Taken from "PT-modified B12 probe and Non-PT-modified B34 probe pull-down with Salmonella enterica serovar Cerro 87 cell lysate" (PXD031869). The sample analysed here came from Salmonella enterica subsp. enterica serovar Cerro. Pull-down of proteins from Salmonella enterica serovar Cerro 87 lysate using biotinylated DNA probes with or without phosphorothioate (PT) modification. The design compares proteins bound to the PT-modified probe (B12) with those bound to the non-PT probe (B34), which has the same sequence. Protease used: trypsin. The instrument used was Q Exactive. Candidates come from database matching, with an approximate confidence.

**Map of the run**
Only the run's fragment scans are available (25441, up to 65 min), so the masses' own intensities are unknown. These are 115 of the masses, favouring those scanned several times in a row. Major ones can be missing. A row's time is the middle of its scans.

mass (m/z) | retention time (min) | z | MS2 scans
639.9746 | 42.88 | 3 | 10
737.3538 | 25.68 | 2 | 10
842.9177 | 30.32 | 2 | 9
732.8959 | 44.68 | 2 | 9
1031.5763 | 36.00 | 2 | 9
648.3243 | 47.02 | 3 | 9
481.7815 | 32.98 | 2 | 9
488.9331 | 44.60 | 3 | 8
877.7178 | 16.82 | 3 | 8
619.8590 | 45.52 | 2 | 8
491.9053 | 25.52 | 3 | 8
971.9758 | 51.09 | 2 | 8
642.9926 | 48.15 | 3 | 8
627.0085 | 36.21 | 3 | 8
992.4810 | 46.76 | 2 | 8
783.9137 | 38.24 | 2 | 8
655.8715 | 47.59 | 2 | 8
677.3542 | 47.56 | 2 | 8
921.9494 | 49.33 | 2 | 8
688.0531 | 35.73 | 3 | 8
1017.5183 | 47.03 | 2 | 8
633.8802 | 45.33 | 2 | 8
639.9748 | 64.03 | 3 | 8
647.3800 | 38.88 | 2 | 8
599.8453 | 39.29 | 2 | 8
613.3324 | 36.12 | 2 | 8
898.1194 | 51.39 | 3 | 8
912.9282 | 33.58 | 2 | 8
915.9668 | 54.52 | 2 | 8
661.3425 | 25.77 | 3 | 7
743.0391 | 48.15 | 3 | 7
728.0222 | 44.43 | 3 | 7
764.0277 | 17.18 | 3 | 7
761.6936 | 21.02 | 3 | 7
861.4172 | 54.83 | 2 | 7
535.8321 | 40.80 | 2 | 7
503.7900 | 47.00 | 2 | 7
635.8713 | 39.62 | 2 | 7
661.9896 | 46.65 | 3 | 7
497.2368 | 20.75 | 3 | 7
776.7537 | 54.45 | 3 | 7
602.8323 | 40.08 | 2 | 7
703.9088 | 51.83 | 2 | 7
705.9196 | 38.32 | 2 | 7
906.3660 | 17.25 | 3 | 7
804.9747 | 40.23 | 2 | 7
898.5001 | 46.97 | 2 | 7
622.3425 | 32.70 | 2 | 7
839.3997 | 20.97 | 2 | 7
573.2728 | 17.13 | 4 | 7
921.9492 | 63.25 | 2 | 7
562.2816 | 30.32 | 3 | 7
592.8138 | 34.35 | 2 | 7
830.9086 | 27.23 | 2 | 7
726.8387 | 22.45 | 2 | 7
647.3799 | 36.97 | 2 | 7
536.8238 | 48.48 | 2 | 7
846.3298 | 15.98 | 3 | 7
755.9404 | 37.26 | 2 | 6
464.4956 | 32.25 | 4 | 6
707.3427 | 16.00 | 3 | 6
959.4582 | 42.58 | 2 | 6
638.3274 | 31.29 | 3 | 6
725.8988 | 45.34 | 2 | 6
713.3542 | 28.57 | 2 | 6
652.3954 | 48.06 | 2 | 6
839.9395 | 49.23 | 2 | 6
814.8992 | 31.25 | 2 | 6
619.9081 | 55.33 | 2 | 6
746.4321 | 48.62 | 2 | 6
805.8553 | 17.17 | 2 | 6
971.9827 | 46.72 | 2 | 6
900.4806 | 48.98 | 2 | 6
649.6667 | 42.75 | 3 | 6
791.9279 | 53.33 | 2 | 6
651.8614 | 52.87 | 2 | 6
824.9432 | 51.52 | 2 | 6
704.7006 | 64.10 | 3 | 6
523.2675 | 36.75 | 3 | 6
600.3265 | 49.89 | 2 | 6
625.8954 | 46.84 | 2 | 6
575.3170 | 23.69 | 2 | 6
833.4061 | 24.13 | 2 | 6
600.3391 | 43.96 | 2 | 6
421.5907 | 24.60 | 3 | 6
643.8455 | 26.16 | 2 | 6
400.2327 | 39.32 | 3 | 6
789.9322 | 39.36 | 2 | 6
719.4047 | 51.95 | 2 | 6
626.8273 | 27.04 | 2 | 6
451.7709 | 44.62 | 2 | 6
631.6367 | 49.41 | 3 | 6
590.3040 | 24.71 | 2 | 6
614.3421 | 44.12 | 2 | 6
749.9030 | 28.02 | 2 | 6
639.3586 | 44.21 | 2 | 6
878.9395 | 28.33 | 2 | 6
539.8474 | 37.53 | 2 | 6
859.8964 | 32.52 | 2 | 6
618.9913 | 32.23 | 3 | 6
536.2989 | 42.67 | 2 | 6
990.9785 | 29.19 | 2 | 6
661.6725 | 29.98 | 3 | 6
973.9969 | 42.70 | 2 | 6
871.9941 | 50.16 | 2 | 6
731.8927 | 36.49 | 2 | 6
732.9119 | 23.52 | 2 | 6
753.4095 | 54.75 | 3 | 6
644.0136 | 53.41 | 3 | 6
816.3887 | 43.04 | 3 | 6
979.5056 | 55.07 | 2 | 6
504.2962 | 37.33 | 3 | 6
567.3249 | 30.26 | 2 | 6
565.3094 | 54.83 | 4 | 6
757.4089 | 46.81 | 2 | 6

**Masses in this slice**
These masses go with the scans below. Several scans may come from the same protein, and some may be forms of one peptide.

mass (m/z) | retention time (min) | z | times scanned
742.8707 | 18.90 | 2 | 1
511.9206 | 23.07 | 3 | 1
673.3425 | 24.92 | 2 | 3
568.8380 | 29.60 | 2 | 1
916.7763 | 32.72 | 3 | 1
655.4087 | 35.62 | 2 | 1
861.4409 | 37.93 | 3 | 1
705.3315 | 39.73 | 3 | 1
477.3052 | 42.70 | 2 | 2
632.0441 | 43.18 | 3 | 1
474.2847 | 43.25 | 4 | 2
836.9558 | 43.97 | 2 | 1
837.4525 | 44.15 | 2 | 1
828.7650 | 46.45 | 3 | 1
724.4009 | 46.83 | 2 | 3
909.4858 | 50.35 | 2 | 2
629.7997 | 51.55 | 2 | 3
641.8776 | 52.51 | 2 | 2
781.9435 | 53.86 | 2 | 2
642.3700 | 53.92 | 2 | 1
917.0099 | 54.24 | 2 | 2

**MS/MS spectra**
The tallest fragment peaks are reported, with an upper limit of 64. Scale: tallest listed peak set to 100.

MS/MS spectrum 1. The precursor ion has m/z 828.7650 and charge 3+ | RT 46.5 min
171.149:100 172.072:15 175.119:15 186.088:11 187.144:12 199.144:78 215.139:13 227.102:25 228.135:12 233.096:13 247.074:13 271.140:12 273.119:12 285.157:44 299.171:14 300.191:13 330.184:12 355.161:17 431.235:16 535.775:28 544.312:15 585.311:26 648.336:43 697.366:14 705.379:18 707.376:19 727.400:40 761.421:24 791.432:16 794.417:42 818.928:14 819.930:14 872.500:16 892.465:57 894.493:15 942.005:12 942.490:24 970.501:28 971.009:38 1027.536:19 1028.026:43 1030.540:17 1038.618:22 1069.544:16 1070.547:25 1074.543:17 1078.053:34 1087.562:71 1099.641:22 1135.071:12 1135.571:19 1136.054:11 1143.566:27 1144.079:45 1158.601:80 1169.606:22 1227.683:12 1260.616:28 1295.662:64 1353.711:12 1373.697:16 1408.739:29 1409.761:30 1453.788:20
Proposed sequence: VVMTNGVFDILHAGHVSYLANAR
Probability correct: 99%
From: Bifunctional protein HldE (hldE, Q7CPR9)
Ion assignments:
y(1)+: 175.119
y(5)+: 544.312
y(6)+: 707.376
y(7)+: 794.417
y(9)+: 1030.540
y(10)+: 1087.562
y(11)+: 1158.601
y(12)+: 1295.662
y(12)++: 648.336
y(13)+: 1408.739
y(14)++: 761.421
y(15)++: 818.928
y(16)++: 892.465
y(17)++: 942.005
y(18)++: 970.501
y(20)++: 1078.053
y(21)++: 1143.566
b(2)+: 199.144
b(3)+: 330.184
b(4)+: 431.235
b(19)++: 1027.536
y(10)-H2O+: 1069.544
y(10)-NH3+: 1070.547
y(10)-NH3++: 535.775
y(21)-NH3++: 1135.071
a(2)+: 171.149
internal NG: 172.072
internal AN: 186.088
internal MT: 233.096
internal NGV: 271.140
internal TNG: 273.119
internal LAN: 299.171
y(18)++ isotope: 971.009
y(21)-NH3++ isotope: 1135.571

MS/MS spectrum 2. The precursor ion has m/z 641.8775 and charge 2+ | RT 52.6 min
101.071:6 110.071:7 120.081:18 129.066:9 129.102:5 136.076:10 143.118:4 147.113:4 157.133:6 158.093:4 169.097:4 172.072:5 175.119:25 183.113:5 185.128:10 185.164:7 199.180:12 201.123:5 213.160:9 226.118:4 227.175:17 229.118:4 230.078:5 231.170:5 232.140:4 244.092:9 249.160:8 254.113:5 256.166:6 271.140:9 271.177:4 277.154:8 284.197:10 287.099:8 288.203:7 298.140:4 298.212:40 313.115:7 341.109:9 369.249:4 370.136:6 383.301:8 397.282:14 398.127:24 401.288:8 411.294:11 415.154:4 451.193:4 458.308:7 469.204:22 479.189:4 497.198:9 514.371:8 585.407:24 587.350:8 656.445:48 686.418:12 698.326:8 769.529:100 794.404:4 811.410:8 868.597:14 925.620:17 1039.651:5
Proposed sequence: AGDNGVLAALLLR
Probability correct: 99%
From: Regulator of RpoS (rssB, A0A2T9QFI6)
Ion assignments:
y(1)+: 175.119
y(2)+: 288.203
y(3)+: 401.288
y(4)+: 514.371
y(5)+: 585.407
y(6)+: 656.445
y(7)+: 769.529
y(8)+: 868.597
y(9)+: 925.620
b(2)+: 129.066
b(3)+: 244.092
b(5)+: 415.154
y(1)-NH3+: 158.093
y(2)-NH3+: 271.177
b(4)-NH3+: 341.109
b(5)-NH3+: 398.127
b(6)-NH3+: 497.198
a(2)+: 101.071
internal LA-CO: 157.133
internal NG: 172.072
internal LA: 185.128
internal VL-CO: 185.164
internal LL-CO: 199.180
internal VL: 213.160
internal LL: 227.175
internal DN: 230.078
internal LAA: 256.166
internal NGV: 271.140
internal VLA: 284.197
internal GDN: 287.099
internal ALL: 298.212
internal LAAL: 369.249
internal ALLL: 411.294

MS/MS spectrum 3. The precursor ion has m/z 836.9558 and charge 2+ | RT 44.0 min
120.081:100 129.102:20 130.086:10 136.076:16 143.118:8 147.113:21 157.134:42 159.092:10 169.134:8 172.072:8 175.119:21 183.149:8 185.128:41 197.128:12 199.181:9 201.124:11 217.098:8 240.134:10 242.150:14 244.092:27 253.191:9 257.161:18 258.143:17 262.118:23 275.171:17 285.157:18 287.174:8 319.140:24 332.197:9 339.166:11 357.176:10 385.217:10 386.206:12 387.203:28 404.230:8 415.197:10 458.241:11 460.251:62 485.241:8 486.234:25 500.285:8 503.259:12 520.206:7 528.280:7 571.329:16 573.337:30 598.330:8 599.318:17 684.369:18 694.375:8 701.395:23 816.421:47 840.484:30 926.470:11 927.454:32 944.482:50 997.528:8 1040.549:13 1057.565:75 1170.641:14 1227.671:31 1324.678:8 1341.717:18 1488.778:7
Proposed sequence: ALFNGLLQDQLGQQK
Probability correct: 99%
From: Regulator of RpoS (rssB, A0A2T9QFI6)
Ion assignments:
y(1)+: 147.113
y(2)+: 275.171
y(4)+: 460.251
y(5)+: 573.337
y(6)+: 701.395
y(7)+: 816.421
y(8)+: 944.482
y(9)+: 1057.565
y(10)+: 1170.641
y(11)+: 1227.671
y(12)+: 1341.717
y(13)+: 1488.778
b(2)+: 185.128
b(3)+: 332.197
b(5)+: 503.259
y(1)-H2O+: 129.102
y(1)-NH3+: 130.086
y(2)-H2O+: 257.161
y(2)-NH3+: 258.143
y(3)-H2O+: 385.217
y(3)-NH3+: 386.206
y(6)-NH3+: 684.369
y(8)-H2O+: 926.470
y(8)-NH3+: 927.454
y(12)-NH3+: 1324.678
b(5)-NH3+: 486.234
b(6)-H2O+: 598.330
b(6)-NH3+: 599.318
a(2)+: 157.134
internal NG: 172.072
internal LQ: 242.150
internal QD: 244.092
internal FN: 262.118
internal NGL: 285.157
internal FNG: 319.140
internal LQD: 357.176
immonium F: 120.081

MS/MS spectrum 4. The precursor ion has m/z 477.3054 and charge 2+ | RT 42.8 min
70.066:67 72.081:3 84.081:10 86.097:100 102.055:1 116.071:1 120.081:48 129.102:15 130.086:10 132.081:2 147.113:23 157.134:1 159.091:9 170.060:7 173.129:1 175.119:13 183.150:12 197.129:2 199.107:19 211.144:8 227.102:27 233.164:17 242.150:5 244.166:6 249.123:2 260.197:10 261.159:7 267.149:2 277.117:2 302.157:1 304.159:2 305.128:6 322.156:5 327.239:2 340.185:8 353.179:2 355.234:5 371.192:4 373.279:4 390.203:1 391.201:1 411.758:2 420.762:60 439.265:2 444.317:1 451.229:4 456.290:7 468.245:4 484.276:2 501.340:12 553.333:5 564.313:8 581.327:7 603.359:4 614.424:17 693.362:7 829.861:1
Proposed sequence: LPELGALLK
Probability correct: 99%
From: Regulator of RpoS (rssB, A0A2T9QFI6)
Ion assignments:
y(1)+: 147.113
y(2)+: 260.197
y(3)+: 373.279
y(4)+: 444.317
y(5)+: 501.340
y(6)+: 614.424
y(8)++: 420.762
b(2)+: 211.144
b(3)+: 340.185
b(6)+: 581.327
y(1)-H2O+: 129.102
y(1)-NH3+: 130.086
y(8)-H2O++: 411.758
a(2)+: 183.150
a(6)+: 553.333
internal PE-CO: 199.107
internal PE: 227.102
internal LGA: 242.150
internal LGAL: 355.234
internal ELGA: 371.192
internal PELGA: 468.245
immonium P: 70.066
immonium K-NH3: 84.081
immonium L/I: 86.097
immonium E: 102.055

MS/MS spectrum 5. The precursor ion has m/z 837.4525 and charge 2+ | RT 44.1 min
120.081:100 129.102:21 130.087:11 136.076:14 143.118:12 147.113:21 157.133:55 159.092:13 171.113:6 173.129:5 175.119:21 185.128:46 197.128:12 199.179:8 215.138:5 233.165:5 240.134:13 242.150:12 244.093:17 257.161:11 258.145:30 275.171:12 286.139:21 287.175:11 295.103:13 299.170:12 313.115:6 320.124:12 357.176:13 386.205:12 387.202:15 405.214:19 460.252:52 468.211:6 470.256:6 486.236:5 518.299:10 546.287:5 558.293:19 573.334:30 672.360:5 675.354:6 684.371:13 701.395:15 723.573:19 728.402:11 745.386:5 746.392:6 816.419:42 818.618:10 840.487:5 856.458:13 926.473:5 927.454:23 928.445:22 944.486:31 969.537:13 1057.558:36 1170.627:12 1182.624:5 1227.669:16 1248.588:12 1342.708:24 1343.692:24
Compared with scan 3, the neutral mass is about 0.99 Da heavier. Shared peaks include that scan's y(2)+, y(4)+, y(5)+, y(6)+, y(7)+, y(8)+, y(9)+ and y(11)+. Shifted by that mass: scan 3's y(12)+ to 1342.708.
Proposed sequence: ALFN(deam)GLLQDQLGQQK
Probability correct: 85%
From: Regulator of RpoS (rssB, A0A2T9QFI6)
Ion assignments:
y(1)+: 147.113
y(2)+: 275.171
y(4)+: 460.252
y(5)+: 573.334
y(6)+: 701.395
y(7)+: 816.419
y(8)+: 944.486
y(9)+: 1057.558
y(11)+: 1227.669
y(12)+: 1342.708
y(13)++: 745.386
b(2)+: 185.128
y(1)-H2O+: 129.102
y(1)-NH3+: 130.087
y(2)-H2O+: 257.161
y(2)-NH3+: 258.145
y(3)-NH3+: 386.205
y(6)-NH3+: 684.371
y(8)-H2O+: 926.473
y(8)-NH3+: 927.454
b(5)-H2O+: 486.236
a(2)+: 157.133
internal GL-CO: 143.118
internal GL: 171.113
internal LQ: 242.150
internal QD: 244.093
internal N(deam)GL: 286.139
internal QLG: 299.170
internal FN(deam)G: 320.124
internal LQD: 357.176
immonium F: 120.081

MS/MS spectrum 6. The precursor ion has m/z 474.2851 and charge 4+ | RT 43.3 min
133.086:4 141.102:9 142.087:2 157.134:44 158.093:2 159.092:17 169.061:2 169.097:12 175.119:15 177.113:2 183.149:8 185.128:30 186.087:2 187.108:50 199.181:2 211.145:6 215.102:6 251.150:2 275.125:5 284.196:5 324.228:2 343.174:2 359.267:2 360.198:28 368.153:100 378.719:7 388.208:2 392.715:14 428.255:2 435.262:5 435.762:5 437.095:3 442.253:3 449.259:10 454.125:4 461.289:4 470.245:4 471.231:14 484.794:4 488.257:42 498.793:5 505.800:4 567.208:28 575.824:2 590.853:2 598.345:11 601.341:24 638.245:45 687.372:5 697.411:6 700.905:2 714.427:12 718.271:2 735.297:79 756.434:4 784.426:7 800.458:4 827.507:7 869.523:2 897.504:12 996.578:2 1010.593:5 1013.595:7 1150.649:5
Proposed sequence: AIVPLIHHWLIIQGQR
Probability correct: 99%
From: HTH-type transcriptional regulator SgrR (sgrR, Q8Z9I4)
Ion assignments:
y(1)+: 175.119
y(3)+: 360.198
y(4)+: 488.257
y(5)+: 601.341
y(6)+: 714.427
y(7)+: 827.507
y(8)+: 1013.595
y(9)+: 1150.649
y(9)++: 575.824
y(11)++: 700.905
y(14)++++: 428.255
b(2)+: 185.128
b(3)+: 284.196
b(10)++: 590.853
y(1)-NH3+: 158.093
y(3)-NH3+: 343.174
y(4)-H2O+: 470.245
y(4)-NH3+: 471.231
a(2)+: 157.134
internal PLI: 324.228
internal IHH: 388.208
internal PLIH: 461.289
internal PLIHH: 598.345
internal PLIHHW: 784.426
immonium W: 159.092

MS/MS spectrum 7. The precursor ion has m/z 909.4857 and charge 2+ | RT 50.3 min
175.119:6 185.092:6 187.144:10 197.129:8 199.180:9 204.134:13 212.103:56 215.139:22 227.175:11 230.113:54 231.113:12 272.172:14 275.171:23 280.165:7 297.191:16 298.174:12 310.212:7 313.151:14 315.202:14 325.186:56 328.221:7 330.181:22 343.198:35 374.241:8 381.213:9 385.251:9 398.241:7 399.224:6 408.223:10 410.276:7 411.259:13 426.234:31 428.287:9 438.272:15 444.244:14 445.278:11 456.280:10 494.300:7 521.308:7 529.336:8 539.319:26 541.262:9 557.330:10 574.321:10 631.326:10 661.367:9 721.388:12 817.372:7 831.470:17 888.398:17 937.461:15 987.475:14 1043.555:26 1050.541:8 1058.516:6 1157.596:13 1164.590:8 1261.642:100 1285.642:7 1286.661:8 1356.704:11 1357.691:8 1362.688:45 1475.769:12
Proposed sequence: GATLLTPNLSEFEAVAGK
Probability correct: 99%
From: Bifunctional protein HldE (hldE, Q7CPR9)
Ion assignments:
y(2)+: 204.134
y(3)+: 275.171
y(4)+: 374.241
y(5)+: 445.278
y(6)+: 574.321
y(7)+: 721.388
y(9)+: 937.461
y(10)+: 1050.541
y(11)+: 1164.590
y(12)+: 1261.642
y(12)++: 631.326
y(13)+: 1362.688
y(14)+: 1475.769
b(3)+: 230.113
b(4)+: 343.198
b(5)+: 456.280
b(6)+: 557.330
b(3)-H2O+: 212.103
b(4)-H2O+: 325.186
b(5)-H2O+: 438.272
b(6)-H2O+: 539.319
a(4)+: 315.202
a(5)+: 428.287
a(6)+: 529.336
internal TL-CO: 187.144
internal TL-H2O: 197.129
internal LL-CO: 199.180
internal TL: 215.139
internal LL: 227.175
internal TLL-H2O: 310.212
internal TPN: 313.151
internal TLL: 328.221
internal LTPN: 426.234
internal PNLSE: 541.262

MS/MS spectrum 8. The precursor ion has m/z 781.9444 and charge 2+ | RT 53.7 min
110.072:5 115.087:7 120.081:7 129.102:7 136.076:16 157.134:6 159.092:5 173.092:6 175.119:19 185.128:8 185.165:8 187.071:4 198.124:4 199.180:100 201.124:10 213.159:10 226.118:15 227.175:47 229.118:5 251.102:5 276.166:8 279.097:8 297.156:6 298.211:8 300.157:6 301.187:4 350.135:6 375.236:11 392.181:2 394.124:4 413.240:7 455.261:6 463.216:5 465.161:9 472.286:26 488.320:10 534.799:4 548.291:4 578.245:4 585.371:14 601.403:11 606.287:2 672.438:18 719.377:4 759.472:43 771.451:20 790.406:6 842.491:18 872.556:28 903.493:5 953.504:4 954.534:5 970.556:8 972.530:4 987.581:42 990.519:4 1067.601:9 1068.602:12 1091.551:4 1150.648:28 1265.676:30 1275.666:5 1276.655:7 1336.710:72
Proposed sequence: LIADYDLSALLVTR
Probability correct: 99%
From: Bifunctional protein HldE (hldE, Q7CPR9)
Ion assignments:
y(1)+: 175.119
y(2)+: 276.166
y(3)+: 375.236
y(4)+: 488.320
y(5)+: 601.403
y(6)+: 672.438
y(7)+: 759.472
y(8)+: 872.556
y(9)+: 987.581
y(10)+: 1150.648
y(11)+: 1265.676
y(12)+: 1336.710
b(2)+: 227.175
b(3)+: 298.211
b(4)+: 413.240
y(9)-NH3+: 970.556
a(2)+: 199.180
internal IA-CO: 157.134
internal IA: 185.128
internal LV-CO: 185.165
internal AD: 187.071
internal LS: 201.124
internal LV: 213.159
internal DL: 229.118
internal DY-CO: 251.102
internal DY: 279.097
internal IAD: 300.157
internal ADY: 350.135
internal YDL: 392.181
internal DYD: 394.124
internal IADY: 463.216
internal ADYD: 465.161
immonium Y: 136.076

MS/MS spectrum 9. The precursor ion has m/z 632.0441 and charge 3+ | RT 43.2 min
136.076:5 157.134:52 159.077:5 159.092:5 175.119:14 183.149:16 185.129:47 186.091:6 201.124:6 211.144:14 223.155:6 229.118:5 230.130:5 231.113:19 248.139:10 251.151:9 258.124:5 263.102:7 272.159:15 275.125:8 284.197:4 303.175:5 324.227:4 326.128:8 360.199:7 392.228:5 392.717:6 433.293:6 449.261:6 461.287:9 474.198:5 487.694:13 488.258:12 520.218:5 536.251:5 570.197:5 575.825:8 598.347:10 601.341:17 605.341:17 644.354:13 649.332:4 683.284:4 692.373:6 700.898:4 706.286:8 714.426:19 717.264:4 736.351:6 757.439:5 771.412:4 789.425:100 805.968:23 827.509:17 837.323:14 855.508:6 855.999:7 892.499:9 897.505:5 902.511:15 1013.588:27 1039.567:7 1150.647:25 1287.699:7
The same neutral mass as scan 6, at another charge and at about the same time. Recurring here: that scan's y(4)+, y(5)+, y(6)+, y(7)+, y(8)+, y(9)+, y(9)++ and y(11)++.
Proposed sequence: AIVPLIHHWLIIQGQR
Probability correct: 99%
From: HTH-type transcriptional regulator SgrR (sgrR, Q8Z9I4)
Ion assignments:
y(1)+: 175.119
y(2)+: 303.175
y(3)+: 360.199
y(4)+: 488.258
y(5)+: 601.341
y(6)+: 714.426
y(7)+: 827.509
y(8)+: 1013.588
y(9)+: 1150.647
y(9)++: 575.825
y(10)+: 1287.699
y(10)++: 644.354
y(11)++: 700.898
y(12)++: 757.439
y(13)++: 805.968
y(14)++: 855.508
b(2)+: 185.129
b(3)+: 284.197
a(2)+: 157.134
internal PL-CO: 183.149
internal PL: 211.144
internal IH-CO: 223.155
internal IH: 251.151
internal HH: 275.125
internal PLI: 324.227
internal PLIH: 461.287
internal PLIHH: 598.347
immonium W: 159.092
Apparently also in the isolation window: QFFDEGMHLPSPYGIR, 3+, precursor 631.97. Ions: y(5)+ 605.341, y(6)+ 692.373, y(7)+ 789.425, y(8)+ 902.511, y(9)+ 1039.567

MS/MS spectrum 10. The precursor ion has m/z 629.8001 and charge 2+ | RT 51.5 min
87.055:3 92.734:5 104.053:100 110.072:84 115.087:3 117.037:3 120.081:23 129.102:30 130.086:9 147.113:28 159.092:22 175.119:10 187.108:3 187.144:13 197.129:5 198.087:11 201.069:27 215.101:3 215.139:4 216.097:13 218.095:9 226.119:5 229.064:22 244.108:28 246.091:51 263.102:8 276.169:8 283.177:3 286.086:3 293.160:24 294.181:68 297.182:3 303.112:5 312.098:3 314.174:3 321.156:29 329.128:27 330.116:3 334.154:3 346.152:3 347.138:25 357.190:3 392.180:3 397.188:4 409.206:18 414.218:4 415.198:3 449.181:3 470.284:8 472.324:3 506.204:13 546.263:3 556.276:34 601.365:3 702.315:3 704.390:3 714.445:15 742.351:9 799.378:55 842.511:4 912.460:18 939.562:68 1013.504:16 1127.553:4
Proposed sequence: MNTLGWFDFK
Probability correct: 99%
From: HTH-type transcriptional regulator SgrR (sgrR, Q8Z9I4)
Ion assignments:
y(1)+: 147.113
y(2)+: 294.181
y(3)+: 409.206
y(4)+: 556.276
y(5)+: 742.351
y(6)+: 799.378
y(7)+: 912.460
y(8)+: 1013.504
y(9)+: 1127.553
b(2)+: 246.091
b(3)+: 347.138
y(1)-H2O+: 129.102
y(1)-NH3+: 130.086
y(2)-H2O+: 276.169
y(3)-NH3+: 392.180
b(2)-NH3+: 229.064
b(3)-H2O+: 329.128
b(3)-NH3+: 330.116
a(2)+: 218.095
internal TL-CO: 187.144
internal TL-H2O: 197.129
internal NT-H2O: 198.087
internal TL: 215.139
internal NT: 216.097
internal GW: 244.108
internal FD: 263.102
internal WF: 334.154
internal LGW: 357.190
internal WFD: 449.181
internal GWFD: 506.204
immonium N: 87.055
immonium M: 104.053
immonium F: 120.081
immonium W: 159.092

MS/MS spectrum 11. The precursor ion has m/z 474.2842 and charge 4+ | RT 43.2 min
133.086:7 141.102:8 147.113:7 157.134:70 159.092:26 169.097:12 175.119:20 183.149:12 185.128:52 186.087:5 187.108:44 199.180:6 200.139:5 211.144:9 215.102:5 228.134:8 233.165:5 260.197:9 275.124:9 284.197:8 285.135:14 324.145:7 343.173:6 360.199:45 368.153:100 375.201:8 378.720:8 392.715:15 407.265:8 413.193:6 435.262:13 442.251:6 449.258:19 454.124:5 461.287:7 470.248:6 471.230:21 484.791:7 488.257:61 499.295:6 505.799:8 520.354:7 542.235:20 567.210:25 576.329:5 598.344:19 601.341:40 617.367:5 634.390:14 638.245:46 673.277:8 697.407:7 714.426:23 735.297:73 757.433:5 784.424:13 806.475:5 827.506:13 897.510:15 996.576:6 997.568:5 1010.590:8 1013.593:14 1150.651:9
Same neutral mass as scan 9, in a different charge state and at about the same time. The peaks in common include scan 9's y(1)+, y(3)+, y(4)+, y(5)+, y(6)+, y(7)+, y(8)+ and y(9)+.
Proposed sequence: AIVPLIHHWLIIQGQR
Probability correct: 99%
From: HTH-type transcriptional regulator SgrR (sgrR, Q8Z9I4)
Ion assignments:
y(1)+: 175.119
y(3)+: 360.199
y(4)+: 488.257
y(5)+: 601.341
y(6)+: 714.426
y(7)+: 827.506
y(8)+: 1013.593
y(9)+: 1150.651
b(2)+: 185.128
b(3)+: 284.197
y(3)-NH3+: 343.173
y(4)-H2O+: 470.248
y(4)-NH3+: 471.230
a(2)+: 157.134
internal PLIH: 461.287
internal PLIHH: 598.344
internal PLIHHW: 784.424
immonium W: 159.092

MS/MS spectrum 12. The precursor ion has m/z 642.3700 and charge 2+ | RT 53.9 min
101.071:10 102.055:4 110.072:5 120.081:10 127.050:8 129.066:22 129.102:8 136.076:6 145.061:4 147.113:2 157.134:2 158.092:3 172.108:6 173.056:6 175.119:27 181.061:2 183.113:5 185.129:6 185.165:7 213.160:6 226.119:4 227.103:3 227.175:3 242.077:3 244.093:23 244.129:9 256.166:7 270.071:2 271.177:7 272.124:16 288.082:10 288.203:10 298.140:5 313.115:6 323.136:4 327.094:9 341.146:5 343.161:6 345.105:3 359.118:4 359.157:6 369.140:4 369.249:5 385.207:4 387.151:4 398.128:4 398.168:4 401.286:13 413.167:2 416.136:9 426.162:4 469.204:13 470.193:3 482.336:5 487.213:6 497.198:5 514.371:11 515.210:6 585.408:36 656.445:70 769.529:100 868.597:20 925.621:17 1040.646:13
Relative to scan 2, this peptide measures about 0.98 Da heavier. Recurring here: that scan's y(2)+, y(3)+, y(4)+, y(5)+, y(6)+, y(7)+, y(8)+ and y(9)+.
Proposed sequence: AGDN(deam)GVLAALLLR
Probability correct: 99%
From: Regulator of RpoS (rssB, A0A2T9QFI6)
Ion assignments:
y(1)+: 175.119
y(2)+: 288.203
y(3)+: 401.286
y(4)+: 514.371
y(5)+: 585.408
y(6)+: 656.445
y(7)+: 769.529
y(8)+: 868.597
y(9)+: 925.621
y(10)+: 1040.646
b(2)+: 129.066
b(3)+: 244.093
b(4)+: 359.118
b(6)+: 515.210
y(1)-NH3+: 158.092
y(2)-NH3+: 271.177
b(5)-H2O+: 398.128
b(6)-H2O+: 497.198
a(2)+: 101.071
a(6)+: 487.213
internal GD-CO: 145.061
internal LA-CO: 157.134
internal GD: 173.056
internal LA: 185.129
internal VL-CO: 185.165
internal VL: 213.160
internal LL: 227.175
internal LAA: 256.166
internal N(deam)GV: 272.124
internal GDN(deam): 288.082
internal GDN(deam)G: 345.105
internal LAAL: 369.249
internal N(deam)GVL: 385.207
internal DN(deam)GV: 387.151

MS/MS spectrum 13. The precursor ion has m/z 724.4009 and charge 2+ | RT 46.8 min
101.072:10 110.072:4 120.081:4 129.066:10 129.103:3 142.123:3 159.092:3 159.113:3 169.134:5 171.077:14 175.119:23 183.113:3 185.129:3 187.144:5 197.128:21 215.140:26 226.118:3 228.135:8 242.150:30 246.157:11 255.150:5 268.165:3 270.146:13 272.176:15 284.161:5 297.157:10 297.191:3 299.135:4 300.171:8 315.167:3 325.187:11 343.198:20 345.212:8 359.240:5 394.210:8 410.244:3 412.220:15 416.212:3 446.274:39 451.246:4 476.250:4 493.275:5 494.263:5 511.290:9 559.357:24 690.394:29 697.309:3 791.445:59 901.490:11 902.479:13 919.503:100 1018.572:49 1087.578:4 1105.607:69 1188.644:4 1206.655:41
Proposed sequence: GALTSVQTMISLAR
Probability correct: 99%
From: Bifunctional protein HldE (hldE, Q7CPR9)
Ion assignments:
y(1)+: 175.119
y(2)+: 246.157
y(3)+: 359.240
y(4)+: 446.274
y(5)+: 559.357
y(6)+: 690.394
y(7)+: 791.445
y(8)+: 919.503
y(9)+: 1018.572
y(10)+: 1105.607
y(11)+: 1206.655
b(2)+: 129.066
b(3)+: 242.150
b(4)+: 343.198
y(8)-H2O+: 901.490
y(8)-NH3+: 902.479
y(8)-H2O++: 451.246
y(11)-H2O+: 1188.644
b(4)-H2O+: 325.187
b(5)-H2O+: 412.220
b(6)-H2O+: 511.290
a(2)+: 101.072
internal AL: 185.129
internal LT-CO: 187.144
internal LT-H2O: 197.128
internal LT: 215.140
internal VQ: 228.135
internal SVQ-H2O: 297.157
internal SVQ: 315.167
internal TSVQ: 416.212

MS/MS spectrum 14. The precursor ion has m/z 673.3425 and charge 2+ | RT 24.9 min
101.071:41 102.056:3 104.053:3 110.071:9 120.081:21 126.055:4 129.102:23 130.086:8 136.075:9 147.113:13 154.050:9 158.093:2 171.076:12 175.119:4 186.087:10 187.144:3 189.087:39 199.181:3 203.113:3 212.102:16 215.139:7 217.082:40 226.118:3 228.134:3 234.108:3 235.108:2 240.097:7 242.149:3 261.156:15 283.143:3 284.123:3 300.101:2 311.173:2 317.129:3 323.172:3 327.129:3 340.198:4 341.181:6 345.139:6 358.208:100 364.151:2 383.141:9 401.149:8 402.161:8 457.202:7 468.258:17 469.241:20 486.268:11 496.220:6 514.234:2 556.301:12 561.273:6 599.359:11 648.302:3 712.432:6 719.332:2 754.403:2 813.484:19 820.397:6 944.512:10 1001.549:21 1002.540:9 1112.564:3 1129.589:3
Proposed sequence: SEQGMTLLQPNK
Probability correct: 99%
From: Bifunctional protein HldE (hldE, Q7CPR9)
Ion assignments:
y(1)+: 147.113
y(2)+: 261.156
y(3)+: 358.208
y(4)+: 486.268
y(5)+: 599.359
y(6)+: 712.432
y(7)+: 813.484
y(8)+: 944.512
y(9)+: 1001.549
y(10)+: 1129.589
b(2)+: 217.082
b(3)+: 345.139
b(4)+: 402.161
y(1)-H2O+: 129.102
y(1)-NH3+: 130.086
y(3)-H2O+: 340.198
y(3)-NH3+: 341.181
y(4)-H2O+: 468.258
y(4)-NH3+: 469.241
y(10)-NH3+: 1112.564
y(10)-H2O++: 556.301
b(3)-H2O+: 327.129
a(2)+: 189.087
internal QG-CO: 158.093
internal QG: 186.087
internal TL-CO: 187.144
internal PN: 212.102
internal TL: 215.139
internal QP: 226.118
internal LQ: 242.149
internal QGM: 317.129
immonium Q: 101.071
immonium E: 102.056
immonium M: 104.053

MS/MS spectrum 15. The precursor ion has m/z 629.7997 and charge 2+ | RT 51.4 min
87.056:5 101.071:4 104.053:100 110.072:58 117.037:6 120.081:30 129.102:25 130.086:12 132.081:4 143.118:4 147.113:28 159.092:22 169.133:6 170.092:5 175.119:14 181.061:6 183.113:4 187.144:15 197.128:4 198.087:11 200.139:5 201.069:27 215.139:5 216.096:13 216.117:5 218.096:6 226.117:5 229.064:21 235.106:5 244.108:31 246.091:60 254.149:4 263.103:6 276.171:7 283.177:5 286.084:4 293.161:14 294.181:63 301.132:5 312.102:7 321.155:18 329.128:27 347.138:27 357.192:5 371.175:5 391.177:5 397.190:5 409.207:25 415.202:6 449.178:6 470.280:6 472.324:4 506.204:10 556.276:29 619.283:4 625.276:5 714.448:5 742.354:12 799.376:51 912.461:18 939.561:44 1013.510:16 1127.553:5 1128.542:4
The same precursor as scan 10 and at about the same time. The peaks in common include that scan's y(2)+, y(3)+, y(4)+, y(5)+, y(6)+, y(7)+, y(8)+ and y(9)+.
Proposed sequence: MNTLGWFDFK
Probability correct: 99%
From: HTH-type transcriptional regulator SgrR (sgrR, Q8Z9I4)
Ion assignments:
y(1)+: 147.113
y(2)+: 294.181
y(3)+: 409.207
y(4)+: 556.276
y(5)+: 742.354
y(6)+: 799.376
y(7)+: 912.461
y(8)+: 1013.510
y(9)+: 1127.553
b(2)+: 246.091
b(3)+: 347.138
y(1)-H2O+: 129.102
y(1)-NH3+: 130.086
y(2)-H2O+: 276.171
b(2)-NH3+: 229.064
b(3)-H2O+: 329.128
a(2)+: 218.096
internal TL-CO: 187.144
internal TL-H2O: 197.128
internal NT-H2O: 198.087
internal TL: 215.139
internal NT: 216.096
internal FD-CO: 235.106
internal GW: 244.108
internal FD: 263.103
internal LGW: 357.192
internal GWF: 391.177
internal WFD: 449.178
internal GWFD: 506.204
immonium N: 87.056
immonium M: 104.053
immonium F: 120.081
immonium W: 159.092

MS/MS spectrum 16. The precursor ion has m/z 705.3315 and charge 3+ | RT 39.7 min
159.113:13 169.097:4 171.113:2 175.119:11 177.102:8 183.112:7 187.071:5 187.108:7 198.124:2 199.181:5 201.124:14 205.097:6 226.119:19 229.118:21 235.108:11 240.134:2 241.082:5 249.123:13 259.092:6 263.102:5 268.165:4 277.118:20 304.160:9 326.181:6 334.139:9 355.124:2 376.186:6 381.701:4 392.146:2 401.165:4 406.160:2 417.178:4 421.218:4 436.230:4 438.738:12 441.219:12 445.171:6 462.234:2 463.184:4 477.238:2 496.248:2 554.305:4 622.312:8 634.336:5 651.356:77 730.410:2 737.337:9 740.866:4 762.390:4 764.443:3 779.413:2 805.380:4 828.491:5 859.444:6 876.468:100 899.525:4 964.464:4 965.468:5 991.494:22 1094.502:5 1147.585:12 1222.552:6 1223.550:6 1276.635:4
Proposed sequence: LDFEEGFEGVDPQPLHER
Probability correct: 99%
From: Bifunctional protein HldE (hldE, Q7CPR9)
Ion assignments:
y(1)+: 175.119
y(2)+: 304.160
y(3)+: 441.219
y(4)+: 554.305
y(5)+: 651.356
y(5)++: 326.181
y(6)+: 779.413
y(7)+: 876.468
y(7)++: 438.738
y(8)+: 991.494
y(8)++: 496.248
y(10)+: 1147.585
y(11)+: 1276.635
y(13)++: 740.866
y(14)++: 805.380
b(2)+: 229.118
b(3)+: 376.186
y(5)-NH3+: 634.336
y(6)-NH3+: 762.390
y(6)-NH3++: 381.701
y(7)-NH3+: 859.444
a(2)+: 201.124
internal GF-CO: 177.102
internal EG: 187.071
internal PQ-CO: 198.124
internal GF: 205.097
internal PQ: 226.119
internal DF-CO: 235.108
internal EE-H2O: 241.082
internal FE-CO: 249.123
internal EE: 259.092
internal DF: 263.102
internal FE: 277.118
internal EGF: 334.139
internal DFE: 392.146
internal EGVD: 401.165
internal FEE: 406.160
internal FEEG: 463.184

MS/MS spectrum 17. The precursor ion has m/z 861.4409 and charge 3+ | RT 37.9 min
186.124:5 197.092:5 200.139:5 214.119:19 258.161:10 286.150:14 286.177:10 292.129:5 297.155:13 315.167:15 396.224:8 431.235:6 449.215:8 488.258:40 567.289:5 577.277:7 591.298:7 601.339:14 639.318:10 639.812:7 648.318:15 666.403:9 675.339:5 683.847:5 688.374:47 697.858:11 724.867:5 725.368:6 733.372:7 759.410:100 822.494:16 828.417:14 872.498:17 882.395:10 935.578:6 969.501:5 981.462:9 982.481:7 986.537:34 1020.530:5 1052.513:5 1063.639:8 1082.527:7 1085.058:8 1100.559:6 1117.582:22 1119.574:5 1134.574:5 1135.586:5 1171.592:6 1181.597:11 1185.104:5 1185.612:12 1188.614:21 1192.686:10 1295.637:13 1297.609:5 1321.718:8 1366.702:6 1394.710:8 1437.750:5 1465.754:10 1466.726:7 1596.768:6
Proposed sequence: VNTVEERPGGAANVAMNIASLGANAR
Probability correct: 99%
From: Bifunctional protein HldE (hldE, Q7CPR9)
Ion assignments:
y(4)+: 431.235
y(5)+: 488.258
y(6)+: 601.339
y(7)+: 688.374
y(8)+: 759.410
y(9)+: 872.498
y(10)+: 986.537
y(11)+: 1117.582
y(12)+: 1188.614
y(21)++: 1020.530
y(22)++: 1085.058
y(23)++: 1134.574
y(24)++: 1185.104
b(2)+: 214.119
b(3)+: 315.167
b(7)+: 828.417
b(9)+: 982.481
b(12)+: 1181.597
b(12)++: 591.298
b(13)+: 1295.637
b(13)++: 648.318
b(14)+: 1394.710
b(14)++: 697.858
b(15)+: 1465.754
b(15)++: 733.372
b(16)+: 1596.768
y(10)-NH3+: 969.501
y(11)-NH3+: 1100.559
y(12)-NH3+: 1171.592
b(2)-NH3+: 197.092
b(3)-H2O+: 297.155
b(4)-H2O+: 396.224
b(13)-H2O++: 639.318
b(13)-NH3++: 639.812
b(15)-NH3++: 724.867
a(2)+: 186.124
a(14)+: 1366.702
a(15)+: 1437.750
internal ER: 286.150
b(15)-NH3++ isotope: 725.368
y(24)++ isotope: 1185.612

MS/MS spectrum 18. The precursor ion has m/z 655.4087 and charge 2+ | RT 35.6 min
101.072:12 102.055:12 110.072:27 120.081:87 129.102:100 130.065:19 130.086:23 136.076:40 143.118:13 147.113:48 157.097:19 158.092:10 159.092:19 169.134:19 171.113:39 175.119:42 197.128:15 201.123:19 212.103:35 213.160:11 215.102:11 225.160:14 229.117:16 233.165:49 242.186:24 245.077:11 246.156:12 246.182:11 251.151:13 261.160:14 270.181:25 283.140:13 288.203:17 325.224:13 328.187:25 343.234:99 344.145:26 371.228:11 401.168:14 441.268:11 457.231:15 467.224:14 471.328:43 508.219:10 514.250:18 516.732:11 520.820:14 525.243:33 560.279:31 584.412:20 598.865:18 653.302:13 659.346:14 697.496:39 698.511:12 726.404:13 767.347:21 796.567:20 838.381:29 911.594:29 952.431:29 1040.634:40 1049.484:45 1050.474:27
Proposed sequence: LGVEDVLLKPVK
Probability correct: 99%
From: Regulator of RpoS (rssB, A0A2T9QFI6)
Ion assignments:
y(1)+: 147.113
y(2)+: 246.182
y(3)+: 343.234
y(4)+: 471.328
y(5)+: 584.412
y(6)+: 697.496
y(7)+: 796.567
y(8)+: 911.594
y(9)+: 1040.634
y(9)++: 520.820
y(11)++: 598.865
b(2)+: 171.113
b(3)+: 270.181
b(5)+: 514.250
b(7)+: 726.404
y(1)-H2O+: 129.102
y(1)-NH3+: 130.086
y(3)-H2O+: 325.224
a(2)+: 143.118
a(3)+: 242.186
internal DVL: 328.187
internal VED: 344.145
internal GVED: 401.168
internal DVLL: 441.268
internal EDVL: 457.231
immonium E: 102.055
Apparently also in the isolation window: LFPNANWYER, 2+, precursor 655.32. Ions: y(1)+ 175.119, b(2)+ 261.160, y(3)+ 467.224, y(4)+ 653.302, y(5)+ 767.347, y(6)+ 838.381, y(7)+ 952.431, y(8)+ 1049.484

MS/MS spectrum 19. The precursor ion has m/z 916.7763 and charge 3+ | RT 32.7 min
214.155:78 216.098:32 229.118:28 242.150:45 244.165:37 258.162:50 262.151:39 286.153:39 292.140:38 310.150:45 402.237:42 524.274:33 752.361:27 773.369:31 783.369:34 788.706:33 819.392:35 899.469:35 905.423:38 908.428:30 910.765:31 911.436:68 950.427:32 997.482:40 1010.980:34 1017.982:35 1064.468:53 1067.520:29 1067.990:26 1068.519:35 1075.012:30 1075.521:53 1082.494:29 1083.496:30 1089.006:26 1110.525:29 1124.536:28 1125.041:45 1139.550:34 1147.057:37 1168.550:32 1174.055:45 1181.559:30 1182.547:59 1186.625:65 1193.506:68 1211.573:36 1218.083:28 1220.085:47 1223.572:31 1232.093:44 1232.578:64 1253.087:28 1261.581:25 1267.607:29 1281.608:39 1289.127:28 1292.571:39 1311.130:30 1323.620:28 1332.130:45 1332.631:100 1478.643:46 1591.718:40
Proposed sequence: none found
A peptide near this m/z would explain some peaks: QIIDAVENMSAQEQEK, 2+, precursor 916.94. Ions: b(2)+ 242.150, y(8)+ 950.427, y(9)+ 1064.468, y(10)+ 1193.506, y(11)+ 1292.571, y(13)+ 1478.643, y(14)+ 1591.718

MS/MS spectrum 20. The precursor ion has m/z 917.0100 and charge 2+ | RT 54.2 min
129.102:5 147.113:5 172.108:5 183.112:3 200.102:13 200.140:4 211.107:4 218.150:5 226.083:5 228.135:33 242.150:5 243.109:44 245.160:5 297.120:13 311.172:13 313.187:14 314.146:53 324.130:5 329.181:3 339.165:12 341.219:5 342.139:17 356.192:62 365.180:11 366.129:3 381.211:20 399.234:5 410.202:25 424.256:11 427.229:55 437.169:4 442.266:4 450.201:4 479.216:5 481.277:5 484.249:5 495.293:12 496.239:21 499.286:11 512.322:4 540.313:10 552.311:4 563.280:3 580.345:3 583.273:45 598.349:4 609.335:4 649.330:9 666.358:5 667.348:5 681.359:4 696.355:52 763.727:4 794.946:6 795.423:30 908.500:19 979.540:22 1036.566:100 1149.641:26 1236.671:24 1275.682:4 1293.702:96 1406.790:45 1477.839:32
Proposed sequence: INQALGSIGALVLSDYAK
Probability correct: 99%
From: Bifunctional protein HldE (hldE, Q7CPR9)
Ion assignments:
y(1)+: 147.113
y(2)+: 218.150
y(3)+: 381.211
y(4)+: 496.239
y(5)+: 583.273
y(6)+: 696.355
y(7)+: 795.423
y(8)+: 908.500
y(9)+: 979.540
y(10)+: 1036.566
y(11)+: 1149.641
y(12)+: 1236.671
y(13)+: 1293.702
y(14)+: 1406.790
y(15)+: 1477.839
b(2)+: 228.135
b(3)+: 356.192
b(4)+: 427.229
b(5)+: 540.313
y(1)-H2O+: 129.102
y(4)-NH3+: 479.216
y(9)-H2O++: 481.277
y(13)-H2O+: 1275.682
b(2)-NH3+: 211.107
b(3)-NH3+: 339.165
b(4)-NH3+: 410.202
b(7)-H2O+: 666.358
b(7)-NH3+: 667.348
a(2)+: 200.140
a(4)+: 399.234
internal QA-CO: 172.108
internal QA: 200.102
internal ALG: 242.150
internal NQ: 243.109
internal QAL: 313.187
internal NQA: 314.146
internal ALGS: 329.181
internal GALV: 341.219
internal SDY: 366.129
internal SDYA: 437.169

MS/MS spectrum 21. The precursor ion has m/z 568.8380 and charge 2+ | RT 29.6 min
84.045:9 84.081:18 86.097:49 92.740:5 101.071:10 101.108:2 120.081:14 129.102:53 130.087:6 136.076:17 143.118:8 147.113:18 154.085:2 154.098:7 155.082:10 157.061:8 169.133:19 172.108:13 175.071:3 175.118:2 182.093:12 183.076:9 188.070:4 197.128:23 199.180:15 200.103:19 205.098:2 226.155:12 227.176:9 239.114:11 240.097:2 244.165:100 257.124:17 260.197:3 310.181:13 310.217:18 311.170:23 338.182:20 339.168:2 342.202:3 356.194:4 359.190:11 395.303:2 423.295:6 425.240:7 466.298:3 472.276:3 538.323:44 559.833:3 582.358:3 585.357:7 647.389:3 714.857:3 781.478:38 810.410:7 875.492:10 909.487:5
Proposed sequence: QAGVPVLIDPK
Probability correct: 99%
From: Bifunctional protein HldE (hldE, Q7CPR9)
Ion assignments:
y(1)+: 147.113
y(2)+: 244.165
y(3)+: 359.190
y(4)+: 472.276
y(5)+: 585.357
y(7)+: 781.478
b(2)+: 200.103
b(3)+: 257.124
b(4)+: 356.194
y(1)-H2O+: 129.102
y(1)-NH3+: 130.087
y(2)-H2O+: 226.155
b(2)-H2O+: 182.093
b(2)-NH3+: 183.076
b(3)-H2O+: 239.114
b(3)-NH3+: 240.097
b(4)-H2O+: 338.182
b(4)-NH3+: 339.168
b(7)-H2O+: 647.389
b(9)-H2O+: 875.492
a(1)+: 101.071
a(2)+: 172.108
p-H2O++: 559.833
internal VP-CO: 169.133
internal VP: 197.128
internal LI-CO: 199.180
internal LI: 227.176
internal LID: 342.202
internal PVLI: 423.295
internal PVLID: 538.323
immonium Q-NH3: 84.045
immonium K-NH3: 84.081
immonium L/I: 86.097
immonium K: 101.108

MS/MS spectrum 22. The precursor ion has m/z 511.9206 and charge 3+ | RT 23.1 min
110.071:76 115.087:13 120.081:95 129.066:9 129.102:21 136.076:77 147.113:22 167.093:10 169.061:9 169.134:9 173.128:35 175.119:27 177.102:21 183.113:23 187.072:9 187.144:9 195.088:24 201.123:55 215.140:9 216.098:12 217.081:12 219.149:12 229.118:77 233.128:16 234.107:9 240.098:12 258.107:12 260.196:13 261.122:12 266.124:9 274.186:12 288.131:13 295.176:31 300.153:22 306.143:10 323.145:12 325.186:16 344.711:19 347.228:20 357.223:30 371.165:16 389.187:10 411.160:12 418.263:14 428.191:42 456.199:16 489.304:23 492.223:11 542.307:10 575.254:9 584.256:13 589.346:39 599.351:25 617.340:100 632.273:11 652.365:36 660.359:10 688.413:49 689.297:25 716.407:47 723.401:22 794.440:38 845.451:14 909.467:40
Proposed sequence: unidentified

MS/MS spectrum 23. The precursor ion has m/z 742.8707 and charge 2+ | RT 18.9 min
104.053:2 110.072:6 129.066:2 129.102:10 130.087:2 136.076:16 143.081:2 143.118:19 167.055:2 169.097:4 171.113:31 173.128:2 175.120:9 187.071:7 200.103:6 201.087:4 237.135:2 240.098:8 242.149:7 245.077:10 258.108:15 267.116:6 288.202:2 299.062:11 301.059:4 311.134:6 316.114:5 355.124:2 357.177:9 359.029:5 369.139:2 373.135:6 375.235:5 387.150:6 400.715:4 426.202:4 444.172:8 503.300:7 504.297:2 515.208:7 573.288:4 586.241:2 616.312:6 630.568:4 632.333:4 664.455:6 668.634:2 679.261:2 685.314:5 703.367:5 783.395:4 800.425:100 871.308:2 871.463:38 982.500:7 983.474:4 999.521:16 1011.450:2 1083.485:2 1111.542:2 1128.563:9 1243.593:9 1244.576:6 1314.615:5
Proposed sequence: VAADEQAPAEQSLR
Probability correct: 99%
From: D-serine/D-alanine/glycine transporter (cycA, A0A2T9QDF7)
Ion assignments:
y(1)+: 175.120
y(2)+: 288.202
y(3)+: 375.235
y(4)+: 503.300
y(5)+: 632.333
y(6)+: 703.367
y(7)+: 800.425
y(7)++: 400.715
y(8)+: 871.463
y(9)+: 999.521
y(10)+: 1128.563
y(11)+: 1243.593
y(12)+: 1314.615
b(2)+: 171.113
b(3)+: 242.149
b(4)+: 357.177
b(7)+: 685.314
y(7)-NH3+: 783.395
y(9)-NH3+: 982.500
y(10)-NH3+: 1111.542
a(2)+: 143.118
internal AA: 143.081
internal AP: 169.097
internal AD: 187.071
internal QA: 200.103
internal AE: 201.087
internal EQ-H2O: 240.098
internal DE: 245.077
internal EQ: 258.108
internal ADE: 316.114
internal DEQ-H2O: 355.124
internal DEQ: 373.135
internal AADE: 387.150
internal ADEQ: 444.172

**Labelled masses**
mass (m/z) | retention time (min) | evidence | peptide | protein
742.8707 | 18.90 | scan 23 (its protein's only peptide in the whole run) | VAADEQAPAEQSLR | cycA (rests on one peptide)
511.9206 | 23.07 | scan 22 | unknown | -
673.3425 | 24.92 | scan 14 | SEQGMTLLQPNK | hldE
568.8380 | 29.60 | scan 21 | QAGVPVLIDPK | hldE
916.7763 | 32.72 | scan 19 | unknown | -
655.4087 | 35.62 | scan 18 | LGVEDVLLKPVK | rssB
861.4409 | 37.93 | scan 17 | VNTVEERPGGAANVAMNIASLGANAR | hldE
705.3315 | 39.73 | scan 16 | LDFEEGFEGVDPQPLHER | hldE
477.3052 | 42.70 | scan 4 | LPELGALLK | rssB
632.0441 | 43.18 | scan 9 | AIVPLIHHWLIIQGQR | sgrR
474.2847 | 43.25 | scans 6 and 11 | AIVPLIHHWLIIQGQR | sgrR
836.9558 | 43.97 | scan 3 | ALFNGLLQDQLGQQK | rssB
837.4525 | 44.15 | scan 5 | ALFN(deam)GLLQDQLGQQK | rssB
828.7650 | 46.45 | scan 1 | VVMTNGVFDILHAGHVSYLANAR | hldE
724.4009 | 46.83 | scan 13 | GALTSVQTMISLAR | hldE
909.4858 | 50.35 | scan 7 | GATLLTPNLSEFEAVAGK | hldE
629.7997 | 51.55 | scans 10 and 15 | MNTLGWFDFK | sgrR
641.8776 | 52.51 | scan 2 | AGDNGVLAALLLR | rssB
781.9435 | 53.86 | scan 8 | LIADYDLSALLVTR | hldE
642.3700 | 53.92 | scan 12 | AGDN(deam)GVLAALLLR | rssB
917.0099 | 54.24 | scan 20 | INQALGSIGALVLSDYAK | hldE

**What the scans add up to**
- Scans 1, 7, 8, 13, 14, 16, 17, 20 and 21: 9 peptides of Bifunctional protein HldE (hldE, Q7CPR9). These scans cover residues 43-68, 119-179, 188-205, 219-244 and 342-364 of its 477 residues.
- Scans 2, 3, 4, 5, 12 and 18: 4 peptides of Regulator of RpoS (rssB, A0A2T9QFI6). These scans cover residues 100-111, 208-235 and 238-246 of its 337 residues.
- Scans 6, 9, 10, 11 and 15: 2 peptides of HTH-type transcriptional regulator SgrR (sgrR, Q8Z9I4). These scans cover residues 512-527 and 534-543 of its 552 residues.